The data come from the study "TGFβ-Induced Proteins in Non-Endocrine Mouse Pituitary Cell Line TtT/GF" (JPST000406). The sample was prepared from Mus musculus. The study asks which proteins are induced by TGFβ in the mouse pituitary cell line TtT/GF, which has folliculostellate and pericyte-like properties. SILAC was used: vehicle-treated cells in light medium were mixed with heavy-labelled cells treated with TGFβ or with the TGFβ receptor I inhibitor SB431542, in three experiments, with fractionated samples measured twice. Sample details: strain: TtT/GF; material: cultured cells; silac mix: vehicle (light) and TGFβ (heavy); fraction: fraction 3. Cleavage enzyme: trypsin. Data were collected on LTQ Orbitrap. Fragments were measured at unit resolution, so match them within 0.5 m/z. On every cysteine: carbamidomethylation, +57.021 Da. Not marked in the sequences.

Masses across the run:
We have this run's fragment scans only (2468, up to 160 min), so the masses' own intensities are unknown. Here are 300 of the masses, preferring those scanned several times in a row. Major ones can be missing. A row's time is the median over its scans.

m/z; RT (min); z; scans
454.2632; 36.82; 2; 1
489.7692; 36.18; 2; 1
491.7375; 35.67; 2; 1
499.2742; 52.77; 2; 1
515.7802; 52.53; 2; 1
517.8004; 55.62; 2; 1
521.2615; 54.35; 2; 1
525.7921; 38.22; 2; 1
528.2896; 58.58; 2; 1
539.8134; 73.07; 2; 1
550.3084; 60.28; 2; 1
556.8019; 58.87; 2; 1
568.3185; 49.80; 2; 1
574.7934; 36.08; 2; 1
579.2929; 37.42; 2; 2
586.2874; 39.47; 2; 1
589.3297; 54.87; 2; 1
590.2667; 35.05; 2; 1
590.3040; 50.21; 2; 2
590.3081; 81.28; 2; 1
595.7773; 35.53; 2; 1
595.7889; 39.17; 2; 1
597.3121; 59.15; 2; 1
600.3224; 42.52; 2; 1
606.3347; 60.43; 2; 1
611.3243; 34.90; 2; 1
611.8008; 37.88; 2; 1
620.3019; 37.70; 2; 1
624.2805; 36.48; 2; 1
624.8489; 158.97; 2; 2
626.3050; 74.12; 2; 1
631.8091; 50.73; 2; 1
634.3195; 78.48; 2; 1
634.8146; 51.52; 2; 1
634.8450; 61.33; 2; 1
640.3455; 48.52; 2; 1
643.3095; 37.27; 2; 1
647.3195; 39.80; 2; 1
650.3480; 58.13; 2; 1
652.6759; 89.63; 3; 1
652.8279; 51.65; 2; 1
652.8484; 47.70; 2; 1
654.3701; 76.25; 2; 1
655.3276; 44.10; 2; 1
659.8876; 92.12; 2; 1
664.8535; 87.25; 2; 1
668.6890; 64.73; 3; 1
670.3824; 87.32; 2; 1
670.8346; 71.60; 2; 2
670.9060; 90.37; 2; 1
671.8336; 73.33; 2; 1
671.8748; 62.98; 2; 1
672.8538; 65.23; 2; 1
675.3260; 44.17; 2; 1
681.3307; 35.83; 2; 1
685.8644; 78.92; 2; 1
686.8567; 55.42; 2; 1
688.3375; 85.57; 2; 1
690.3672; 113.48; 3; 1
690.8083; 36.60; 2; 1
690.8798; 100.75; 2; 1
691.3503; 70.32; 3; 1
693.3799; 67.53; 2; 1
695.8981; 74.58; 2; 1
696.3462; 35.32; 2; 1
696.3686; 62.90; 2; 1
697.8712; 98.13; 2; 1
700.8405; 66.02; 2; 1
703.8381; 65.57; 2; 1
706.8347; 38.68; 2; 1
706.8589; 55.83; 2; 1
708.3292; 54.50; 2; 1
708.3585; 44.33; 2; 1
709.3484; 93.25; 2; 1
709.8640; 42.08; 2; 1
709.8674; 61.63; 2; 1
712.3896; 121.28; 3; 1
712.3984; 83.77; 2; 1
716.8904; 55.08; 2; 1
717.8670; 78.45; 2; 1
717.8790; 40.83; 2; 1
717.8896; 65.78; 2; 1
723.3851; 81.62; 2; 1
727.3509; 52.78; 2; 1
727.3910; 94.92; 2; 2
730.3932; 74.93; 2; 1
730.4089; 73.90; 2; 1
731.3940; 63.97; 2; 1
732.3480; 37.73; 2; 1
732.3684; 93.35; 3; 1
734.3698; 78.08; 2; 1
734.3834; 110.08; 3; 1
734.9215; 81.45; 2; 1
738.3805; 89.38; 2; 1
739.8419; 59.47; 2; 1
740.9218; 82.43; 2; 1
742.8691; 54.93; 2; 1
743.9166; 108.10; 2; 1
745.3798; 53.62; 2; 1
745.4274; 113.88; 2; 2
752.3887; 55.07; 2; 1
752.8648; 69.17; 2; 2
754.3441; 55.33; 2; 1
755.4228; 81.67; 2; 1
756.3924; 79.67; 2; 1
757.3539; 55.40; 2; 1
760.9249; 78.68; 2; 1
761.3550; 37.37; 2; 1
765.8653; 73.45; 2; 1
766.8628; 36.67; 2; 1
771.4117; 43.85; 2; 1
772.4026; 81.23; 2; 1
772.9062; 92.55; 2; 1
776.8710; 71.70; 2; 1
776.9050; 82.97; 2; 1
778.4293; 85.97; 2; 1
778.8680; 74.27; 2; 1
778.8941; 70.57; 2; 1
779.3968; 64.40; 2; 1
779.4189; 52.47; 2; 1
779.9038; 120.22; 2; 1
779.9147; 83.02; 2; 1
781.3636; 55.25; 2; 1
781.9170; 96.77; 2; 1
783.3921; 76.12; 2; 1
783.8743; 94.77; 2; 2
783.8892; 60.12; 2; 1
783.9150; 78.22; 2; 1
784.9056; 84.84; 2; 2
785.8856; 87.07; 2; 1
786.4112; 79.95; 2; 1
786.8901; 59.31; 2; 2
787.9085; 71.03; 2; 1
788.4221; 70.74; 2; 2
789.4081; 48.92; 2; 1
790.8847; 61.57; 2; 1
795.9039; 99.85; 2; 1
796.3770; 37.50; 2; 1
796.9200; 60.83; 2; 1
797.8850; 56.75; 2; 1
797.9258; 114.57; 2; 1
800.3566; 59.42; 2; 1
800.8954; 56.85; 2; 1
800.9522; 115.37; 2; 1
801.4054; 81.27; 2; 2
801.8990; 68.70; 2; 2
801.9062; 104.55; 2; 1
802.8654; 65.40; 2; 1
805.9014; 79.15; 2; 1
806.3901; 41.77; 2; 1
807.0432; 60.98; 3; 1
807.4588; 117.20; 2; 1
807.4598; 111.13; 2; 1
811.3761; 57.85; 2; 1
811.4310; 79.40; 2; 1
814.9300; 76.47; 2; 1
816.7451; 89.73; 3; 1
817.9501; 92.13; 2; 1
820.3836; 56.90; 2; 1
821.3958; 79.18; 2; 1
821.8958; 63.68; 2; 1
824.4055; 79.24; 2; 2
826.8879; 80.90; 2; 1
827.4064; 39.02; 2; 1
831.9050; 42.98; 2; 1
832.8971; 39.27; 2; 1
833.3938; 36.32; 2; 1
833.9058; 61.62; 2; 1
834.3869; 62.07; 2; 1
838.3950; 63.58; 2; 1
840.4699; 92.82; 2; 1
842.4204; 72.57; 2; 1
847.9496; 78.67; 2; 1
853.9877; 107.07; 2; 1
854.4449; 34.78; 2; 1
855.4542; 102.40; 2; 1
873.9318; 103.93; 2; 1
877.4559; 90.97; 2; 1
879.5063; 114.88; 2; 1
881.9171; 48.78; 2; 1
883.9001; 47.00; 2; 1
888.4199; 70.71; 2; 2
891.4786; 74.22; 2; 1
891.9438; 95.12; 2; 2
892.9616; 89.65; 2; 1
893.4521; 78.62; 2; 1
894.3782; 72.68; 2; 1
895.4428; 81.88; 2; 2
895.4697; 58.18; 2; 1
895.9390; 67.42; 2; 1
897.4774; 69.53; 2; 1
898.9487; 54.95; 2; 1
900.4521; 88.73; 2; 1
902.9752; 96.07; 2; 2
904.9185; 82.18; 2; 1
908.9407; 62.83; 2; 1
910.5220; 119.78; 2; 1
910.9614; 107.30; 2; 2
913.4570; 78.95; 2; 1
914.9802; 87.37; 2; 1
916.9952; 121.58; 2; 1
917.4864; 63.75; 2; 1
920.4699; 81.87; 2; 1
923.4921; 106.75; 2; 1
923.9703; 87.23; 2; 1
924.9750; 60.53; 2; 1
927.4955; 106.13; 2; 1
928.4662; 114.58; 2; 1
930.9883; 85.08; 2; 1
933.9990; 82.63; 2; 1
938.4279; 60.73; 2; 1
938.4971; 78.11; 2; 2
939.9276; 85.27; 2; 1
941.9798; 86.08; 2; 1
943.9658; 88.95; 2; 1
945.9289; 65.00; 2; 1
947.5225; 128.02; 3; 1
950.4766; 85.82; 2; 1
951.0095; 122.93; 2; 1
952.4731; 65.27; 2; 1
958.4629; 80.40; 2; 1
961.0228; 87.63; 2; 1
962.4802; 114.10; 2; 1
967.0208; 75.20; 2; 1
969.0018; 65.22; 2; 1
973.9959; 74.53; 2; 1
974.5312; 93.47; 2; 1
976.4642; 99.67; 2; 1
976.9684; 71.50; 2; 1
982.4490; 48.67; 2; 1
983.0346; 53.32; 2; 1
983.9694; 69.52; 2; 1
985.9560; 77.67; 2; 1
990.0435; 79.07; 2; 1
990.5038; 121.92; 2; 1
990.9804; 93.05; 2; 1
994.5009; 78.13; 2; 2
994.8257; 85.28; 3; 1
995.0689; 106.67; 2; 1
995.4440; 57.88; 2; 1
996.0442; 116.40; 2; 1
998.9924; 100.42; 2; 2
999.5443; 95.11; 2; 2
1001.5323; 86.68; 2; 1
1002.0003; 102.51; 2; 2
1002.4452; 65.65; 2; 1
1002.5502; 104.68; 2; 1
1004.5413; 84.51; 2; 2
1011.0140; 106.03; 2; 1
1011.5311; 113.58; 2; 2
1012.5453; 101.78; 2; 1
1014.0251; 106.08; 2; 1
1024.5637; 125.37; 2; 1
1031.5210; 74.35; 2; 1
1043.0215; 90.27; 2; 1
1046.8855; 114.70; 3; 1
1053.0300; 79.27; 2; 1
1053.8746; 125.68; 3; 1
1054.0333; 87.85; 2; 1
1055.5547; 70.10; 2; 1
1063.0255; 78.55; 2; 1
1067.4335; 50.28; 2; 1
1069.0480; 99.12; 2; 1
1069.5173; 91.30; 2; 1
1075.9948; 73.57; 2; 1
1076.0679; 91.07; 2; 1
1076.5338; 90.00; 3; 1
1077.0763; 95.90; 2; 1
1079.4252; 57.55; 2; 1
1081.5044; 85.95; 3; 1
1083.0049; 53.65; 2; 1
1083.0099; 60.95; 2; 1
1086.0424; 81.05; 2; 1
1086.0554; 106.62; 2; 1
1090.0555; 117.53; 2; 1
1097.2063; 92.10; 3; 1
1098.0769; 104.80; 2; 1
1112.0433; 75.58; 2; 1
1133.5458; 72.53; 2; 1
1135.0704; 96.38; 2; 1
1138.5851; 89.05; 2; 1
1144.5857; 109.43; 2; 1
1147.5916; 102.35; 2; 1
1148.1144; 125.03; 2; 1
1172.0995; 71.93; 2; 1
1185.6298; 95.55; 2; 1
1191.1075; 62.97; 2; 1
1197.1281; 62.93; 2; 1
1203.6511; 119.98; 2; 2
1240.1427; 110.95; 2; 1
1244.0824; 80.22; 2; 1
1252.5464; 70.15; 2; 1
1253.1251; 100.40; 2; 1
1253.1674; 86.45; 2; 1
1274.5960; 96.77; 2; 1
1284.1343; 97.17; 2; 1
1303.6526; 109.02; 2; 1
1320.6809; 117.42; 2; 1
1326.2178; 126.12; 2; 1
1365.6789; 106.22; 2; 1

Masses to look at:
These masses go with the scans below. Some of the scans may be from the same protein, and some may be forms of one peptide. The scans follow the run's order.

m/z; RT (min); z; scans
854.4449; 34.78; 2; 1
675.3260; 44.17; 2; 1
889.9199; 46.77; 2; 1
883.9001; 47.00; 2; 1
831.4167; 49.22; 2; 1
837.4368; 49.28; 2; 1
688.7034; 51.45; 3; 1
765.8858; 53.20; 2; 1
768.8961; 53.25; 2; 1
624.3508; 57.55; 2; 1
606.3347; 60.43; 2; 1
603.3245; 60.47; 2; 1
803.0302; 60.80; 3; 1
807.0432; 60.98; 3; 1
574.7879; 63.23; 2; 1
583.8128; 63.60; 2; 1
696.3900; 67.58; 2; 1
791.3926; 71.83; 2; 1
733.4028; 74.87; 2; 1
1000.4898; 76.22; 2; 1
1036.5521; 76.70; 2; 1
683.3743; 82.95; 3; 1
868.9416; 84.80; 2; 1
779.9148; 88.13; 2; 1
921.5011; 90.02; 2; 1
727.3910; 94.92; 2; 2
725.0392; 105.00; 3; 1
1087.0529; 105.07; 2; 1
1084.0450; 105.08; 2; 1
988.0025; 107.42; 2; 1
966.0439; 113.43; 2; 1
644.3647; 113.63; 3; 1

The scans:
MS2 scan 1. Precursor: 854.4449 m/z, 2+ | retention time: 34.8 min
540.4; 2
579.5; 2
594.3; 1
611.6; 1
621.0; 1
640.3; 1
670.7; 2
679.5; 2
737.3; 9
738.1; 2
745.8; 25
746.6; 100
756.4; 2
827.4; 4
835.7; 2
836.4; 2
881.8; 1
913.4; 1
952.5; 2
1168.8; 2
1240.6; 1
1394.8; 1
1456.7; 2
Best match: SEPPESEAK[Label:13C(6)]PAPTEVK[Label:13C(6)] - high, 90%
Assignments:
579.5 y5
737.3 y14-18(2+)
746.6 y14(2+)
756.4 b7
827.4 b8
1456.7 b14

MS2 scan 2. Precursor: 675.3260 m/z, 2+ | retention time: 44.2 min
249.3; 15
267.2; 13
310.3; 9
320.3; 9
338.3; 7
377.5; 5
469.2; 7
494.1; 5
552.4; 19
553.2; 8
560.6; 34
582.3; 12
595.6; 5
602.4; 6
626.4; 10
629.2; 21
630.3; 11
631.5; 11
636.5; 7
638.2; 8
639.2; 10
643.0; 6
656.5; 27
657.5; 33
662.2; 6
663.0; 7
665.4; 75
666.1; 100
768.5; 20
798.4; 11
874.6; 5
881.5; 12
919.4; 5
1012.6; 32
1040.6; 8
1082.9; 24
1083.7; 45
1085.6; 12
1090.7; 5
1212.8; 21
Best match: HEAMITDLEER[Label:13C(6)] - very high, 99%
Assignments:
249.3 b2-18
267.2 b2
310.3 y2
320.3 b3-18
338.3 b3
469.2 b4
552.4 y4
582.3 b5
665.4 b6-18
666.1 precursor-18(2+)
768.5 y6
798.4 b7
881.5 y7
1012.6 y8
1040.6 b9
1083.7 y9
1212.8 y10

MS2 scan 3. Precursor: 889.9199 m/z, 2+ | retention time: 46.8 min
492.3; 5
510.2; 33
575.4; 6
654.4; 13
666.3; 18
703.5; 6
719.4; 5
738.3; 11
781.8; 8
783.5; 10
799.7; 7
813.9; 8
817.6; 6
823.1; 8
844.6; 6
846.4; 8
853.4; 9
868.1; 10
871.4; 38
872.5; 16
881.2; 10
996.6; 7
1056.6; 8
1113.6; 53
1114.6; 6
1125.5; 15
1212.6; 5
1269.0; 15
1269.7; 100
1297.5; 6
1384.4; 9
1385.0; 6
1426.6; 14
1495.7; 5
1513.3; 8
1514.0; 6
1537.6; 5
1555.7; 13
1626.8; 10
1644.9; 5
Best match: K[Label:13C(6)]MEDGVGCLETAEEAK[Label:13C(6)] - very high, 99%
Assignments:
492.3 b4-18
510.2 b4
654.4 y6
666.3 b6
783.5 y7
813.9 b15(2+) or y15-18(2+)
823.1 y15(2+)
881.2 precursor-18(2+)
996.6 b9
1056.6 y9
1113.6 y10
1114.6 y10 M+1
1125.5 b10
1212.6 y11
1269.7 y12
1297.5 b12
1426.6 b13
1495.7 y14-18
1537.6 b14-18
1555.7 b14
1626.8 b15
1644.9 y15

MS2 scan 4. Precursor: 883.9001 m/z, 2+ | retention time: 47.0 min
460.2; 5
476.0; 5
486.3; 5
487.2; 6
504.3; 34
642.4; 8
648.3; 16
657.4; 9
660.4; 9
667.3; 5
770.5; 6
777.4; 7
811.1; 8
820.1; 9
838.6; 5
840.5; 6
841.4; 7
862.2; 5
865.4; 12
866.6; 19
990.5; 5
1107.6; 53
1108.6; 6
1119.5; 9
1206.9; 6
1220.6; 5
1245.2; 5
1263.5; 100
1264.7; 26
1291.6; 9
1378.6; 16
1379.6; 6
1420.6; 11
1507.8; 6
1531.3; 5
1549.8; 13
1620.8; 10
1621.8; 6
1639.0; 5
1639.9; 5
Best match: KMEDGVGCLETAEEAK - very high, 99%
Assignments:
486.3 b4-18
487.2 b4-17
504.3 b4
642.4 b6-18
648.3 y6
660.4 b6
777.4 y7
811.1 b15(2+) or y15-18(2+)
820.1 y15(2+)
990.5 b9
1107.6 y10
1108.6 y10 M+1
1119.5 b10
1220.6 b11
1263.5 y12
1264.7 y12 M+1
1291.6 b12
1378.6 y13
1379.6 y13 M+1
1420.6 b13
1507.8 y14
1549.8 b14
1620.8 b15

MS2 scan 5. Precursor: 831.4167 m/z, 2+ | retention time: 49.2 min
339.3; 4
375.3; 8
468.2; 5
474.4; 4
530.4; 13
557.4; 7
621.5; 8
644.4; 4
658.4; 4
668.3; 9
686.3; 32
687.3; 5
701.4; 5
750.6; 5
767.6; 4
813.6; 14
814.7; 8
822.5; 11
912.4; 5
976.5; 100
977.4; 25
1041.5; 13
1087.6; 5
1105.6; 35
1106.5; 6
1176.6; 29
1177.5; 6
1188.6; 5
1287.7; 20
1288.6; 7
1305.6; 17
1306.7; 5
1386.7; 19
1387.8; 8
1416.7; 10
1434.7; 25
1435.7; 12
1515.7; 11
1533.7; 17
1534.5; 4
Best match: KVEEAEPEEFVVEK - very high, 99%
Assignments:
339.3 b3-18
375.3 y3
468.2 b4-18
474.4 y4
557.4 b5
621.5 y5
658.4 a6
668.3 b6-18
686.3 b6
687.3 b6 M+1
767.6 y13(2+)
822.5 precursor-18(2+)
912.4 b8
976.5 y8
977.4 y8 M+1
1041.5 b9
1087.6 y9-18
1105.6 y9
1106.5 y9 M+1
1176.6 y10
1177.5 y10 M+1
1188.6 b10
1287.7 b11
1305.6 y11
1306.7 y11 M+1
1386.7 b12
1387.8 b12 M+1
1416.7 y12-18
1434.7 y12
1435.7 y12 M+1
1515.7 b13
1533.7 y13
1534.5 y13 M+1

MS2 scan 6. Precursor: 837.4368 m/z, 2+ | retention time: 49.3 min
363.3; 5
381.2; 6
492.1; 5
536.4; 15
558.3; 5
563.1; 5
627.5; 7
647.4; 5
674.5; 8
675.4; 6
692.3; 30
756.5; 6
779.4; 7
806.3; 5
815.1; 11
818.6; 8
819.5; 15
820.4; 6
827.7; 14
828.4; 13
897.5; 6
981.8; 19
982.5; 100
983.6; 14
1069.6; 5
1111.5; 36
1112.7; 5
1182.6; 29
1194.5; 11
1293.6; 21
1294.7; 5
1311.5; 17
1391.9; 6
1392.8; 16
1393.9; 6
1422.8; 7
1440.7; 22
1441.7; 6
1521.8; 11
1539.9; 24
Best match: K[Label:13C(6)]VEEAEPEEFVVEK[Label:13C(6)] - very high, 99%
Assignments:
381.2 y3
492.1 b4
563.1 b5
627.5 y5
674.5 b6-18
692.3 b6
756.5 y6
828.4 precursor-18(2+)
982.5 y8
983.6 y8 M+1
1111.5 y9
1182.6 y10
1194.5 b10
1293.6 b11
1311.5 y11
1392.8 b12
1393.9 b12 M+1
1422.8 y12-18
1440.7 y12
1441.7 y12 M+1
1521.8 b13
1539.9 y13

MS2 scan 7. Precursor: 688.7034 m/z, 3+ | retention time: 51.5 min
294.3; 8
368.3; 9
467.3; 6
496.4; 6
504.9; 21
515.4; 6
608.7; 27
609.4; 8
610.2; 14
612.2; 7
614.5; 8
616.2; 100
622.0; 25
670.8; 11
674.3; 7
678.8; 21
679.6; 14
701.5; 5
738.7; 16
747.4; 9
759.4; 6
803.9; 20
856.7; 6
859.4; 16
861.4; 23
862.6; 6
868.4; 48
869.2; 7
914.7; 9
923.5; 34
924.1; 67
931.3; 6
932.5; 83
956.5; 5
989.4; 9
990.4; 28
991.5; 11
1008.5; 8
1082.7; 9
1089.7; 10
Best match: SIQEIQELDK[Label:13C(6)]DDESLR[Label:13C(6)]K[Label:13C(6)] - very high, 99%
Assignments:
504.9 y8(2+)
515.4 y4
616.2 y15-18(3+)
674.3 y11-18(2+)
747.4 y12(2+)
759.4 y6
803.9 y13(2+)
868.4 y14(2+)
923.5 b8-18 or y15-18(2+)
932.5 y15(2+)
956.5 b16(2+)
989.4 y16(2+)
1008.5 y8

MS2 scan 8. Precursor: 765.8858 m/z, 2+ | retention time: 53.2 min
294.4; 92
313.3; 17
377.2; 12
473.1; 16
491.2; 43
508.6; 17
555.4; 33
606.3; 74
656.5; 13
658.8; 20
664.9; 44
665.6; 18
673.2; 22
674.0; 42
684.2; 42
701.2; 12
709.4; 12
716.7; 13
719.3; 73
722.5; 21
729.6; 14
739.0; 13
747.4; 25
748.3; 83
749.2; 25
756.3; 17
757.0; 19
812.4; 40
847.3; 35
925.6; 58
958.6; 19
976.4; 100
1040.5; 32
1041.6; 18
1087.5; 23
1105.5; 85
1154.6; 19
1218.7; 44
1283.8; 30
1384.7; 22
Best match: IAQLEEQLDNETK - very high, 99%
Assignments:
313.3 b3
377.2 y3
491.2 y4
555.4 b5
606.3 y5
674.0 y11(2+)
709.4 y12(2+)
719.3 y6
757.0 precursor-18(2+)
812.4 b7
847.3 y7
925.6 b8
958.6 y8-18
976.4 y8
1040.5 b9
1041.6 b9 M+1
1087.5 y9-18
1105.5 y9
1154.6 b10
1218.7 y10
1283.8 b11
1384.7 b12

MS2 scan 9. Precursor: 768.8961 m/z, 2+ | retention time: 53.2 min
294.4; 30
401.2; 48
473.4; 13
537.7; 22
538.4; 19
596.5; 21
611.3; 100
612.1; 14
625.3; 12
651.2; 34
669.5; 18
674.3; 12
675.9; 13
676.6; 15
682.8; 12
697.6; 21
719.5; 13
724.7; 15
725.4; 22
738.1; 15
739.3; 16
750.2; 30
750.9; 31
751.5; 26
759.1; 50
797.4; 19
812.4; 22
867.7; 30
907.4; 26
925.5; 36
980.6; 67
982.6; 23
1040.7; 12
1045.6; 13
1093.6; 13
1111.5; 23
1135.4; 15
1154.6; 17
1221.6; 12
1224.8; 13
Relative to scan 8, this peptide measures about 6.02 Da heavier. The peaks in common include that scan's b7, b8, b9 and b10. Shifted by that mass: scan 8's y6 to 725.4, y8 to 982.6, y9 to 1111.5.
Best match: IAQLEEQLDNETK[Label:13C(6)] - very high, 99%
Assignments:
725.4 y6
812.4 b7
907.4 b8-18
925.5 b8
982.6 y8
1040.7 b9
1093.6 y9-18
1111.5 y9
1154.6 b10

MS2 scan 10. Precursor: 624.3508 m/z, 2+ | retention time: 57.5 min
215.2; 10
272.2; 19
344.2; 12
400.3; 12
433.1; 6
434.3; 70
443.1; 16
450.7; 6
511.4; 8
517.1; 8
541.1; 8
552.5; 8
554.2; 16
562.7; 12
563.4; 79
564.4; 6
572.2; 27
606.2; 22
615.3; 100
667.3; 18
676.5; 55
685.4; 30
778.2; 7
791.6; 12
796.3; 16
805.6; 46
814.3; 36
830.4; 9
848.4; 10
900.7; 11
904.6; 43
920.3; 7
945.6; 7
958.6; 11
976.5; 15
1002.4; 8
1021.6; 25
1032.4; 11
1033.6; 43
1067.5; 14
Best match: TLEVEIEPGVR[Label:13C(6)] - very high, 99%
Assignments:
215.2 b2
344.2 b3
434.3 y4
443.1 b4
554.2 b5-18
563.4 y5
564.4 y5 M+1
572.2 b5
615.3 precursor-18(2+)
667.3 b6-18
676.5 y6
685.4 b6
796.3 b7-18
805.6 y7
814.3 b7
904.6 y8
1033.6 y9
1067.5 b10

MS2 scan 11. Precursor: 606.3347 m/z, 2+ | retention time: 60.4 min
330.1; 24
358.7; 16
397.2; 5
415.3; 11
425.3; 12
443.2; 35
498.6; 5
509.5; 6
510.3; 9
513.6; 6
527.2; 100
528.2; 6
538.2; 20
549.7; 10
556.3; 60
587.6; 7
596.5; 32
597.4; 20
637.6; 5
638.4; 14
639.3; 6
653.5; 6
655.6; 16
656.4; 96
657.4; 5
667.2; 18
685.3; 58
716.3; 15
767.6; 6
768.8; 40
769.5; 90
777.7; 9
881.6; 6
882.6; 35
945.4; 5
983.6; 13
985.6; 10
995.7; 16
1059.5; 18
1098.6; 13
Best match: TDLLLEPYNK[Label:13C(6)] - very high, 99%
Assignments:
330.1 b3
415.3 a4
425.3 b4-18
443.2 b4
498.6 y8(2+)
510.3 y4-17
527.2 y4
528.2 y4 M+1
538.2 b5-18
556.3 b5
638.4 y5-18
656.4 y5
667.2 b6-18
685.3 b6
769.5 y6
882.6 y7
945.4 b8
995.7 y8
1059.5 b9

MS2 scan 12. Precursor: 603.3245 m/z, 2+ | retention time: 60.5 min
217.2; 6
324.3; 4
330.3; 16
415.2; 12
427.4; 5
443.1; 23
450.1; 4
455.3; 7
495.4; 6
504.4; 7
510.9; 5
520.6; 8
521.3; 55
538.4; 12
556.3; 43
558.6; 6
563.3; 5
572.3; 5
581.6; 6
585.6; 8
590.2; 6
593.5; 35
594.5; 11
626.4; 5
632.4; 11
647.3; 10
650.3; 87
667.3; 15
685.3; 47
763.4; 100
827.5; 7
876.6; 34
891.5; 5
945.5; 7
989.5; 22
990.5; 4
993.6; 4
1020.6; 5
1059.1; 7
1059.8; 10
Relative to scan 11, the neutral mass is about 6.02 Da lighter. Recurring here: that scan's b3, b4, b5, b6, b8 and b9. Moved by the same mass: scan 11's y4 to 521.3, y5 to 650.3, y6 to 763.4, y7 to 876.6, y8 to 989.5.
Best match: TDLLLEPYNK - very high, 99%
Assignments:
217.2 b2
330.3 b3
415.2 a4
443.1 b4
495.4 y8(2+)
504.4 y4-17
521.3 y4
538.4 b5-18
556.3 b5
632.4 y5-18
650.3 y5
667.3 b6-18
685.3 b6
763.4 y6
876.6 y7
945.5 b8
989.5 y8
990.5 y8 M+1
1059.8 b9

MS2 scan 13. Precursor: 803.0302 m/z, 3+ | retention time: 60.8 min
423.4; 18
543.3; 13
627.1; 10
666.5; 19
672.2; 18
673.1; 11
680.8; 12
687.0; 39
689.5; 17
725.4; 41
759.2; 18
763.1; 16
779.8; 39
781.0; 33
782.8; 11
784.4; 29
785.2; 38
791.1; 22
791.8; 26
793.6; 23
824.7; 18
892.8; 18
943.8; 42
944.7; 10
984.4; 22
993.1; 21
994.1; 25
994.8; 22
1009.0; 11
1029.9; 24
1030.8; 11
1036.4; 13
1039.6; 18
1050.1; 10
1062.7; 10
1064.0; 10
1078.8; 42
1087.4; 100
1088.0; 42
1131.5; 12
Best match: AYDATTHFETTCDDIKDIYK - very high, 99%
Assignments:
423.4 y3
627.1 y10-18(2+)
666.5 y5
725.4 y18(3+)
779.8 y6 or y19(3+)
824.7 y13(2+)
943.8 y15(2+)
993.1 b17(2+)
994.1 y16(2+)
1029.9 y17(2+)
1036.4 b9
1087.4 y18(2+)

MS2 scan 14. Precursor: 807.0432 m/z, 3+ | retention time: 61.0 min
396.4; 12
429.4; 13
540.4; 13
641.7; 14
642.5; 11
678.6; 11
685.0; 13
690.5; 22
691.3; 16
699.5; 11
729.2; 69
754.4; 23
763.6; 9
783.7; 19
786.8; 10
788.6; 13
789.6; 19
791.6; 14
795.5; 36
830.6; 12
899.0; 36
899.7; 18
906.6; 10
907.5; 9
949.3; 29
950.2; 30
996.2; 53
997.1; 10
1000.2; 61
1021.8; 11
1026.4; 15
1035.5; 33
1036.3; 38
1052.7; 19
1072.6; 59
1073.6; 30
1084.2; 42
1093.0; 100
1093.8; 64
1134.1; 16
Compared with scan 13, the neutral mass is about 12.04 Da heavier. Shifted by that mass, divided by the ion's charge: that scan's y5 to 678.6, y13(2+) to 830.6, y16(2+) to 1000.2, y17(2+) to 1035.5, y18(2+) to 1093.0.
Best match: AYDATTHFETTCDDIK[Label:13C(6)]DIYK[Label:13C(6)] - very high, 99%
Assignments:
396.4 y6(2+)
429.4 y3
641.7 y10(2+)
678.6 y5
729.2 y18(3+)
783.7 y19(3+)
791.6 y6
830.6 y13(2+)
899.0 y14(2+)
906.6 y7
949.3 y15(2+)
996.2 b17(2+)
1000.2 y16(2+)
1021.8 y8
1035.5 y17(2+)
1052.7 b18(2+)
1093.0 y18(2+)
1134.1 b19(2+)

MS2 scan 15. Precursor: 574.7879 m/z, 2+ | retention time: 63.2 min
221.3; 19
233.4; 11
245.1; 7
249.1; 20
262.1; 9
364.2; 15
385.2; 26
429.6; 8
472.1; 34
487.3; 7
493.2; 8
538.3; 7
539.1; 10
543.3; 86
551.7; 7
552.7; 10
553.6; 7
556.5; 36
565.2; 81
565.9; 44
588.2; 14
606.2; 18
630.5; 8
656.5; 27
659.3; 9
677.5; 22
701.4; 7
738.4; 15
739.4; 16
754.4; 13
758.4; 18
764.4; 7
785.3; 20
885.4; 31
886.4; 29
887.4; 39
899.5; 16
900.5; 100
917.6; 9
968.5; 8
Best match: TFDEIASGFR[Label:13C(6)] - very high, 99%
Assignments:
221.3 a2
249.1 b2
364.2 b3
385.2 y3
472.1 y4
493.2 b4
543.3 y5
565.9 precursor-18(2+)
588.2 b5-18
606.2 b5
656.5 y6
659.3 b6-18
677.5 b6
764.4 b7
785.3 y7
900.5 y8
968.5 b9

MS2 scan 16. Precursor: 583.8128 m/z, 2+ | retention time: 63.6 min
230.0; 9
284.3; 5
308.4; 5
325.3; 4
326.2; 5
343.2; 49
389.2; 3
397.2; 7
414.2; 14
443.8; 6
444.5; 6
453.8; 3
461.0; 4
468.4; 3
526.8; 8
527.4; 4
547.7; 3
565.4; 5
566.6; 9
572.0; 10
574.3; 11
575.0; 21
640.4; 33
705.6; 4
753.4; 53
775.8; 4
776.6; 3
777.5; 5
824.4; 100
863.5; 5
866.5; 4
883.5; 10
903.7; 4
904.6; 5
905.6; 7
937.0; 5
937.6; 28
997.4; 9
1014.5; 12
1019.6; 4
Best match: NDIAINELMK[Label:13C(6)] - very high, 99%
Assignments:
230.0 b2
284.3 y2
325.3 b3-18
326.2 b3-17
343.2 b3
414.2 b4
526.8 y9(2+)
527.4 b5
575.0 precursor-18(2+)
640.4 y5
753.4 y6
824.4 y7
866.5 b8-17
883.5 b8
937.6 y8
997.4 b9-17
1014.5 b9

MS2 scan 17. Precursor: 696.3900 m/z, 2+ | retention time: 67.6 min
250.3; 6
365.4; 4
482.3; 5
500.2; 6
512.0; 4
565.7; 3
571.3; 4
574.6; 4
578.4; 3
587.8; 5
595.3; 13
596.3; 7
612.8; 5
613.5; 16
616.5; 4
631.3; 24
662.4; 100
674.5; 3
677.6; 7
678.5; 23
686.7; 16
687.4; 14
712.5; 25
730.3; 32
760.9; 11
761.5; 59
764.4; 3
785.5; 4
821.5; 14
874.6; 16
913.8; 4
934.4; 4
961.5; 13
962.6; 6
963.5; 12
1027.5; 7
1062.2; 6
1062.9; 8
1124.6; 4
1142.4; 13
Best match: SLETSLVPLSDPK[Label:13C(6)] - very high, 99%
Assignments:
250.3 y2
365.4 y3
500.2 b5-18
613.5 b6-18
631.3 b6
662.4 y6
687.4 precursor-18(2+)
712.5 b7-18
730.3 b7
761.5 y7
874.6 y8
961.5 y9
962.6 y9 M+1
1027.5 b10
1124.6 b11-18
1142.4 b11

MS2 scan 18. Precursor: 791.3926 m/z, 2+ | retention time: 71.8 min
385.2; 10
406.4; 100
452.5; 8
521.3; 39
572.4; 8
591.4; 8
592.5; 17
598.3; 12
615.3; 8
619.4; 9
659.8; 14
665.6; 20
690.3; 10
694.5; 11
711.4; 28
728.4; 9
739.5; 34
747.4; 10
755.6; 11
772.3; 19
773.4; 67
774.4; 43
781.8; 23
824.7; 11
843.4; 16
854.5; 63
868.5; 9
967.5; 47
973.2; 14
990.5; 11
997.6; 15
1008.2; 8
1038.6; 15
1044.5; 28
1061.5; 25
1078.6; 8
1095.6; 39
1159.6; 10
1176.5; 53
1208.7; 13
Best match: AMGNLQIDFADPQR[Label:13C(6)] - very high, 99%
Assignments:
406.4 y3
521.3 y4
592.5 y5
598.3 b6-17
615.3 b6
711.4 b7-17
728.4 b7
739.5 y6
843.4 b8
854.5 y7
967.5 y8
990.5 b9
1044.5 b10-17
1061.5 b10
1078.6 y9-17
1095.6 y9
1159.6 b11-17
1176.5 b11
1208.7 y10

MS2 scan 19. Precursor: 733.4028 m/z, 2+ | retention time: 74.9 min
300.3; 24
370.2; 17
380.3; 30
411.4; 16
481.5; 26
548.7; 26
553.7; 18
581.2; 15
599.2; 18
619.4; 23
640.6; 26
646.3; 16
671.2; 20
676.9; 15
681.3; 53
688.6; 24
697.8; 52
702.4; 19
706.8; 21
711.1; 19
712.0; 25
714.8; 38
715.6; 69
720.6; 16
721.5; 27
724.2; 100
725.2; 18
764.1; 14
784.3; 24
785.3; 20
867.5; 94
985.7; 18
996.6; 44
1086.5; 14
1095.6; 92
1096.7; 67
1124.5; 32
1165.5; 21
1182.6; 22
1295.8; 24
Best match: EVIQEWSLTNIK[Label:13C(6)] - very high, 99%
Assignments:
380.3 y3
481.5 y4
581.2 b5-18
599.2 b5
619.4 y10(2+)
681.3 y6
724.2 precursor-18(2+)
867.5 y7
985.7 b8
996.6 y8
1086.5 b9
1124.5 y9
1182.6 b10-18
1295.8 b11-18

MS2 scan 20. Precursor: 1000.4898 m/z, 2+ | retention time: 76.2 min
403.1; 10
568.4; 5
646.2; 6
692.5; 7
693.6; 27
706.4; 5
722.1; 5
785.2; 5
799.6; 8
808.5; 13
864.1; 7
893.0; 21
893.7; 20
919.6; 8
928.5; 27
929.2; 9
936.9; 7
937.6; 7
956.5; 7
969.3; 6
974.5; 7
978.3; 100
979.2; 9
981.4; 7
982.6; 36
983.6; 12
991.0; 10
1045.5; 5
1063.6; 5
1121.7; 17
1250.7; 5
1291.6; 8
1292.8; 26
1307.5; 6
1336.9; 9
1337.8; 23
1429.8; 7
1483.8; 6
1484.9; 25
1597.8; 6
Best match: CLELFSELAEDK[Label:13C(6)]ENYK[Label:13C(6)] - very high, 99%
Assignments:
403.1 b3
693.6 y5
799.6 y13(2+)
808.5 y6
864.1 y14(2+)
919.6 y7-18
937.6 y7
974.5 b8-18
1045.5 b9-18
1063.6 b9
1121.7 y9
1250.7 y10
1337.8 y11
1484.9 y12
1597.8 y13

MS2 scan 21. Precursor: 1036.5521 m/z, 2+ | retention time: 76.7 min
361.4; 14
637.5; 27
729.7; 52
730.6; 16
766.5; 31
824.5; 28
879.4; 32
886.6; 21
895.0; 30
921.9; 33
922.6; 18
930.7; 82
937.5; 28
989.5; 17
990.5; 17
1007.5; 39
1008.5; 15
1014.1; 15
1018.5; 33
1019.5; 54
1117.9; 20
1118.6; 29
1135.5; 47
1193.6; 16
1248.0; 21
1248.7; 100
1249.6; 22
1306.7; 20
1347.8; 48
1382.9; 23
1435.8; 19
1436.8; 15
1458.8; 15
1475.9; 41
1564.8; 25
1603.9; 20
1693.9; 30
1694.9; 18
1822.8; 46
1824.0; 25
Best match: LVAGQQQVLQQLEEEEPK[Label:13C(6)] - very high, 99%
Assignments:
361.4 y3-18
637.5 y5
729.7 y12-18(2+)
766.5 y6
824.5 b8
879.4 y7
895.0 y15(2+)
930.7 y16(2+)
937.5 b9
989.5 y8-18
990.5 y8-17
1007.5 y8
1008.5 y8 M+1
1118.6 y9-17
1135.5 y9
1193.6 b11
1248.7 y10
1249.6 y10 M+1
1306.7 b12
1347.8 y11
1435.8 b13
1436.8 b13 M+1
1458.8 y12-17
1475.9 y12
1564.8 b14
1603.9 y13
1693.9 b15
1694.9 b15 M+1
1822.8 b16
1824.0 b16 M+1

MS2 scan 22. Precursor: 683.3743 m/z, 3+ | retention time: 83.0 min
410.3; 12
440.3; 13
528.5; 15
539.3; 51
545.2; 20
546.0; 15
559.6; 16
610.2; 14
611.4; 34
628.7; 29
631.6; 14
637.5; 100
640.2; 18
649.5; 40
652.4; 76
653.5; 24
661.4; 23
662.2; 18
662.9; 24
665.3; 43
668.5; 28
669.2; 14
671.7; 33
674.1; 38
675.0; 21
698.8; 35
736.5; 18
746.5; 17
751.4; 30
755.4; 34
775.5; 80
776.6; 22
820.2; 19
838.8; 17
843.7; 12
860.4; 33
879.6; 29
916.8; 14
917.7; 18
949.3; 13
Best match: K[Label:13C(6)]LDPDSIPSPIQVIENDR[Label:13C(6)] - very high, 99%
Assignments:
410.3 y3
440.3 y7(2+)
539.3 y4
545.2 y9(2+)
637.5 y11(2+)
649.5 b12(2+)
652.4 y5
653.5 y5 M+1
698.8 b13(2+)
746.5 b14-18(2+)
751.4 y6
755.4 b14(2+)
775.5 b7
776.6 b7 M+1
820.2 b15(2+)
843.7 y15(2+)
879.6 y7

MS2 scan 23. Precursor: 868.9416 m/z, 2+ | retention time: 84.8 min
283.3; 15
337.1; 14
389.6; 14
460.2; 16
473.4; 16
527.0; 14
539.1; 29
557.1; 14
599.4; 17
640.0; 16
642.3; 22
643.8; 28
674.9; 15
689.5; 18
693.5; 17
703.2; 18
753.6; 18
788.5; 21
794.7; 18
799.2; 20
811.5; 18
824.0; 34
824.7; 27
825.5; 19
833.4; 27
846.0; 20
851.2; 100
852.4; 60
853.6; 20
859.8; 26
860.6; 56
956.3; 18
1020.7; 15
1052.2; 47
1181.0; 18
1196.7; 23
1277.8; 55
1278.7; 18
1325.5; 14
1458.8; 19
Best match: none found

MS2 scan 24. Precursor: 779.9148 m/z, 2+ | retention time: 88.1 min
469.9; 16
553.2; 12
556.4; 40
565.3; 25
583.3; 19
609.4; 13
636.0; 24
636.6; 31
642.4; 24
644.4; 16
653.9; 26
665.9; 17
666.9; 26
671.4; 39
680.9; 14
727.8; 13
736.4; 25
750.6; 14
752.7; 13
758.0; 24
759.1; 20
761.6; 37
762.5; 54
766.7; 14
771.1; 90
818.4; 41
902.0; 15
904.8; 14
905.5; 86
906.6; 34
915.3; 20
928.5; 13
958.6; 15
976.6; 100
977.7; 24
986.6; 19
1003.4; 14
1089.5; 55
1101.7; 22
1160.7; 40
Best match: TPAEALASFDYIVR[Label:13C(6)] - very high, 99%
Assignments:
556.4 y4
565.3 b6-18
583.3 b6
671.4 y5
680.9 y12(2+)
771.1 precursor-18(2+)
818.4 y6
905.5 y7
906.6 y7 M+1
958.6 y8-18
976.6 y8
977.7 y8 M+1
1003.4 b10
1089.5 y9
1160.7 y10

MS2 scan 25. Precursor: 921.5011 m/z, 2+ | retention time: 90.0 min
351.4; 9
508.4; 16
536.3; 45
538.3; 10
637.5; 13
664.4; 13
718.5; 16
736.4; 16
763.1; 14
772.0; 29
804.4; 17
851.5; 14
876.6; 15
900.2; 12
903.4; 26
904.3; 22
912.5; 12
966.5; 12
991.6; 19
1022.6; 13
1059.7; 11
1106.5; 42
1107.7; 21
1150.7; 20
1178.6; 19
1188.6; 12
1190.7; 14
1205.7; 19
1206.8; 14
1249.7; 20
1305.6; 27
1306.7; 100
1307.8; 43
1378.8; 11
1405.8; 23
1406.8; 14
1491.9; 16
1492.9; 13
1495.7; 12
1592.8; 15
Best match: GLEHVTVDDLVAEITPK[Label:13C(6)] - very high, 99%
Assignments:
351.4 y3
508.4 a5
536.3 b5
637.5 b6
664.4 y6
718.5 b7-18
736.4 b7
763.1 y14-18(2+)
772.0 y14(2+)
851.5 b8
876.6 y8
912.5 precursor-18(2+)
966.5 b9
991.6 y9
1106.5 y10
1107.7 y10 M+1
1150.7 a11
1178.6 b11
1188.6 y11-17
1205.7 y11
1206.8 y11 M+1
1249.7 b12
1306.7 y12
1307.8 y12 M+1
1378.8 b13
1405.8 y13
1406.8 y13 M+1
1491.9 b14
1492.9 b14 M+1
1592.8 b15

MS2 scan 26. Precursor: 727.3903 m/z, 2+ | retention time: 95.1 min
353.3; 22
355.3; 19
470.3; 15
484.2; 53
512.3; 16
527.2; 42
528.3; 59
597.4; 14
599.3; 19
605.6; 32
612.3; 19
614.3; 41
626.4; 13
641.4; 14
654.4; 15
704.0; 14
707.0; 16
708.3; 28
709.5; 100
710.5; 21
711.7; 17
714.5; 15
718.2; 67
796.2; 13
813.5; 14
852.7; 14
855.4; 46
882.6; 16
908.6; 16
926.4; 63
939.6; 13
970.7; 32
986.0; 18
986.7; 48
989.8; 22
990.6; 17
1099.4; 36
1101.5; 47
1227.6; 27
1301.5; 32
Best match: LIQLMEEIMAEK[Label:13C(6)] - very high, 99%
Assignments:
353.3 y3
355.3 b3
484.2 y4
597.4 y5
599.3 b5
614.3 y10(2+)
708.3 y6-18
718.2 precursor-18(2+)
855.4 y7
970.7 b8
986.7 y8
1099.4 y9
1101.5 b9
1227.6 y10
1301.5 b11

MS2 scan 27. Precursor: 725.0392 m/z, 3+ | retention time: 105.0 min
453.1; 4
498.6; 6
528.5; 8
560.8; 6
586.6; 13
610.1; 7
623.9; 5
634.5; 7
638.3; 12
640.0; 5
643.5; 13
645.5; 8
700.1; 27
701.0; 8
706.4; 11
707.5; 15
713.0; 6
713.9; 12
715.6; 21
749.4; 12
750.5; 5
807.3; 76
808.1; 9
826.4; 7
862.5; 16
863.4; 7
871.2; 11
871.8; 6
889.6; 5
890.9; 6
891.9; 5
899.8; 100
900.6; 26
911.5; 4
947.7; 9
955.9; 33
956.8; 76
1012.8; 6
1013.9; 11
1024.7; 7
Best match: FDLGQDVIDFTGHSLALYR[Label:13C(6)] - very high, 99%
Assignments:
528.5 y4
643.5 y11(2+)
700.1 y12(2+)
749.4 y13(2+)
807.3 y14(2+)
871.2 y15(2+)
899.8 y16(2+)
955.9 y17(2+)
1013.9 y18(2+)

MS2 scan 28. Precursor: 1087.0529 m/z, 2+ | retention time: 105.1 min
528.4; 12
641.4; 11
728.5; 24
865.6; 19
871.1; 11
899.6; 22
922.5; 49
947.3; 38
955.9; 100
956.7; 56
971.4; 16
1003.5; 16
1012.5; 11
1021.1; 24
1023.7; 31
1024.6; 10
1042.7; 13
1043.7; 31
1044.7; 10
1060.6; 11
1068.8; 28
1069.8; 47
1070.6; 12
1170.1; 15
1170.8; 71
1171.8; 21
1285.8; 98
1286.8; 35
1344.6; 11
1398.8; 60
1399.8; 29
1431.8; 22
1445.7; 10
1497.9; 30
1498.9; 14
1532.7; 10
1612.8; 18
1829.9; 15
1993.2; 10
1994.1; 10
The same neutral mass as scan 27, in a different charge state and at about the same time. Shared peaks include that scan's y4, y15(2+), y16(2+) and y17(2+).
Best match: FDLGQDVIDFTGHSLALYR[Label:13C(6)] - very high, 99%
Assignments:
528.4 y4
641.4 y5
728.5 y6
865.6 y7
871.1 y15(2+)
899.6 y16(2+)
922.5 y8
947.3 y17-18(2+)
955.9 y17(2+)
1003.5 b9
1023.7 y9
1024.6 y9 M+1
1170.8 y10
1171.8 y10 M+1
1285.8 y11
1286.8 y11 M+1
1398.8 y12
1399.8 y12 M+1
1445.7 b13
1497.9 y13
1498.9 y13 M+1
1532.7 b14
1612.8 y14
1829.9 b17
1993.2 b18
1994.1 b18 M+1

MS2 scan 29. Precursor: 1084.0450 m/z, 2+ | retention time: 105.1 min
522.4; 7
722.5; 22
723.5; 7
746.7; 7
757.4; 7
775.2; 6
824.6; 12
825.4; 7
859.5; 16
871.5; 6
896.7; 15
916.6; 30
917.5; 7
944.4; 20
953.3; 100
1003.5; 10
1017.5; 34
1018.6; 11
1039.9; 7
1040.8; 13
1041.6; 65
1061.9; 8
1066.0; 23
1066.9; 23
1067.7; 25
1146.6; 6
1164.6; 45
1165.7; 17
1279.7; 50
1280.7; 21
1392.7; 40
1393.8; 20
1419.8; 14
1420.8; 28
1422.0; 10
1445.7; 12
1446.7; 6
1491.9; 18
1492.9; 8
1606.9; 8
Against scan 28, this peptide measures about 6.02 Da lighter. Shared peaks include that scan's b9 and b13. Shifted by that mass: that scan's y4 to 522.4, y6 to 722.5, y7 to 859.5, y8 to 916.6, y9 to 1017.5.
Best match: FDLGQDVIDFTGHSLALYR - very high, 99%
Assignments:
522.4 y4
722.5 y6
723.5 y6 M+1
746.7 y13(2+)
757.4 b7-18
859.5 y7
871.5 b8-17
896.7 y16(2+)
916.6 y8
917.5 y8 M+1
953.3 y17(2+)
1003.5 b9
1017.5 y9
1018.6 y9 M+1
1146.6 y10-18
1164.6 y10
1165.7 y10 M+1
1279.7 y11
1280.7 y11 M+1
1392.7 y12
1393.8 y12 M+1
1445.7 b13
1446.7 b13 M+1
1491.9 y13
1492.9 y13 M+1
1606.9 y14

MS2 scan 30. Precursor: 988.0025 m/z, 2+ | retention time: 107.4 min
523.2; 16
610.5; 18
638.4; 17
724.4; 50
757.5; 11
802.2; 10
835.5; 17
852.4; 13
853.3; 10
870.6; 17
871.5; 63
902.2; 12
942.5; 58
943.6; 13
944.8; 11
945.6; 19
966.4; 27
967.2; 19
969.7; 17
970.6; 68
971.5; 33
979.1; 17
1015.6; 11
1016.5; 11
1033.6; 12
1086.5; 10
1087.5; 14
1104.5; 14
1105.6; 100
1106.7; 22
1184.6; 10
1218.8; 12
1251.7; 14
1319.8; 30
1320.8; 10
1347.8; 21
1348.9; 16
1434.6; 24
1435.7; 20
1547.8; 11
Best match: QWLIDTLYAFNSGAVDR[Label:13C(6)] - very high, 99%
Assignments:
610.5 y6
638.4 b5-18
724.4 y7
757.5 b6
870.6 b7
871.5 y8
942.5 y9
943.6 y9 M+1
979.1 precursor-18(2+)
1015.6 b8-18
1033.6 b8
1104.5 b9
1105.6 y10
1106.7 y10 M+1
1218.8 y11
1251.7 b10
1319.8 y12
1320.8 y12 M+1
1347.8 b11-18
1348.9 b11-18 M+1
1434.6 y13
1435.7 y13 M+1
1547.8 y14

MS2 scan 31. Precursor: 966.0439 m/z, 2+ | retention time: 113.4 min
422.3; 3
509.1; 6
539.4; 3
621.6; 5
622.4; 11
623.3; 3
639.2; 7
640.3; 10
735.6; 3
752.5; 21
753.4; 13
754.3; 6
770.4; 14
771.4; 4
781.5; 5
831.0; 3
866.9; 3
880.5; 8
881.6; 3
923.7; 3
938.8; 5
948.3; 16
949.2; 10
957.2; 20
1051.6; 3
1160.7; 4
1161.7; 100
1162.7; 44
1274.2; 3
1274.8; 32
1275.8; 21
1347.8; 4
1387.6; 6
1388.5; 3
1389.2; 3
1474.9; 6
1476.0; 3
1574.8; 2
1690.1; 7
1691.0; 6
Best match: QLSQSLLPAIVELAEDAK[Label:13C(6)] - very high, 99%
Assignments:
539.4 y5
640.3 b6-17
752.5 b7-18
770.4 b7
771.4 b7 M+1
781.5 y7
880.5 y8
881.6 y8 M+1
957.2 precursor-18(2+)
1051.6 b10
1161.7 y11
1162.7 y11 M+1
1274.8 y12
1275.8 y12 M+1
1474.9 y14
1476.0 y14 M+1
1574.8 b15-18

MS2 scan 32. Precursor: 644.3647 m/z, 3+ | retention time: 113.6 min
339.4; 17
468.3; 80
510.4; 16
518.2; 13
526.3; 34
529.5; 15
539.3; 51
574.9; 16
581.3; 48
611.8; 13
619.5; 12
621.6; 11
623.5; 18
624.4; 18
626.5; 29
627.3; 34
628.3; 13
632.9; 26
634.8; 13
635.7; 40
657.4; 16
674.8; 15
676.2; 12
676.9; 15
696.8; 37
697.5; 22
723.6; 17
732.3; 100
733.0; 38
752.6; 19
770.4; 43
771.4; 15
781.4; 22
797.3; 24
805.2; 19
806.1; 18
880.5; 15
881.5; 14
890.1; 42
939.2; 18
The same neutral mass as scan 31, at another charge and at about the same time. The peaks in common include scan 31's b7, y5, y7 and y8.
Best match: QLSQSLLPAIVELAEDAK[Label:13C(6)] - high, 90%
Assignments:
339.4 y3
468.3 y4
526.3 b10(2+) or b5-18
539.3 y5
581.3 y11(2+)
657.4 b6
696.8 b13(2+)
723.6 b14-18(2+)
732.3 b14(2+)
752.6 b7-18
770.4 b7
771.4 b7 M+1
781.4 y7
797.3 b15(2+)
880.5 y8
890.1 b17(2+)

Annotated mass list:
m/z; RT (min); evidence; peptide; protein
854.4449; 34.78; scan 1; SEPPESEAK[Label:13C(6)]PAPTEVK[Label:13C(6)]; Ncam1
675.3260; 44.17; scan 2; HEAMITDLEER[Label:13C(6)]; Myh9
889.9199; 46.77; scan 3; K[Label:13C(6)]MEDGVGCLETAEEAK[Label:13C(6)]; Myh9
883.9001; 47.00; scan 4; KMEDGVGCLETAEEAK; Myh9
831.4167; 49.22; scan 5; KVEEAEPEEFVVEK; Cbx3
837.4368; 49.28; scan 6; K[Label:13C(6)]VEEAEPEEFVVEK[Label:13C(6)]; Cbx3
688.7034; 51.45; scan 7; SIQEIQELDK[Label:13C(6)]DDESLR[Label:13C(6)]K[Label:13C(6)]; Arhgdia
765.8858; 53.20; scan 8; IAQLEEQLDNETK; Myh9
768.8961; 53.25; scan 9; IAQLEEQLDNETK[Label:13C(6)]; Myh9
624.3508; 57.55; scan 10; TLEVEIEPGVR[Label:13C(6)]; Dnajb11
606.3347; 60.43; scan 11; TDLLLEPYNK[Label:13C(6)]; Myh9
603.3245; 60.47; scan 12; TDLLLEPYNK; Myh9
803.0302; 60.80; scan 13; AYDATTHFETTCDDIKDIYK; Gdi2
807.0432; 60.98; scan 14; AYDATTHFETTCDDIK[Label:13C(6)]DIYK[Label:13C(6)]; Gdi2
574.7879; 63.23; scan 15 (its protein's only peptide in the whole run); TFDEIASGFR[Label:13C(6)]; Slc2a1 (rests on one peptide)
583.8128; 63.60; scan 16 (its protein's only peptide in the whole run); NDIAINELMK[Label:13C(6)]; Psmd7 (rests on one peptide)
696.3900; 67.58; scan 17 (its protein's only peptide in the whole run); SLETSLVPLSDPK[Label:13C(6)]; Galk1 (rests on one peptide)
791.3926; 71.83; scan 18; AMGNLQIDFADPQR[Label:13C(6)]; Gnai2
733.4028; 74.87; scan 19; EVIQEWSLTNIK[Label:13C(6)]; Tln1
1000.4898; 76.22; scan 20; CLELFSELAEDK[Label:13C(6)]ENYK[Label:13C(6)]; Hsp90ab1
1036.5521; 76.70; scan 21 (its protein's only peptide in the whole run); LVAGQQQVLQQLEEEEPK[Label:13C(6)]; Plcb3 (rests on one peptide)
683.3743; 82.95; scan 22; K[Label:13C(6)]LDPDSIPSPIQVIENDR[Label:13C(6)]; Sec24d
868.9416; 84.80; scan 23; unlabelled; -
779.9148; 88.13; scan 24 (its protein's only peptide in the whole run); TPAEALASFDYIVR[Label:13C(6)]; Ptges2 (rests on one peptide)
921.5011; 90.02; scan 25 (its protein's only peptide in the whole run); GLEHVTVDDLVAEITPK[Label:13C(6)]; Eny2 (rests on one peptide)
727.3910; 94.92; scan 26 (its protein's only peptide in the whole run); LIQLMEEIMAEK[Label:13C(6)]; Ddx17 (rests on one peptide)
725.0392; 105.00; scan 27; FDLGQDVIDFTGHSLALYR[Label:13C(6)]; Gdi2
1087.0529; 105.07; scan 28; FDLGQDVIDFTGHSLALYR[Label:13C(6)]; Gdi2
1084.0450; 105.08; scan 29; FDLGQDVIDFTGHSLALYR; Gdi2
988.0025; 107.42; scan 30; QWLIDTLYAFNSGAVDR[Label:13C(6)]; Psmd13
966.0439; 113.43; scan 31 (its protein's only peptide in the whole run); QLSQSLLPAIVELAEDAK[Label:13C(6)]; Ppp2r1a (or a close relative) (rests on one peptide)
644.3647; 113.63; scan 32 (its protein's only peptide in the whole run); QLSQSLLPAIVELAEDAK[Label:13C(6)]; Ppp2r1a (or a close relative) (rests on one peptide)

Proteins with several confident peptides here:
- Scans 2, 3, 4, 8, 9, 11 and 12: 4 peptides of Myosin-9 (Myh9, Q8VDD5). These scans cover residues 290-299, 1025-1035, 1372-1387 and 1816-1828 of its 1960 residues.
- Scans 13, 14, 27, 28 and 29: 2 peptides of Rab GDP dissociation inhibitor beta (Gdi2, Q61598). These scans cover residues 175-193 and 403-422 of its 445 residues.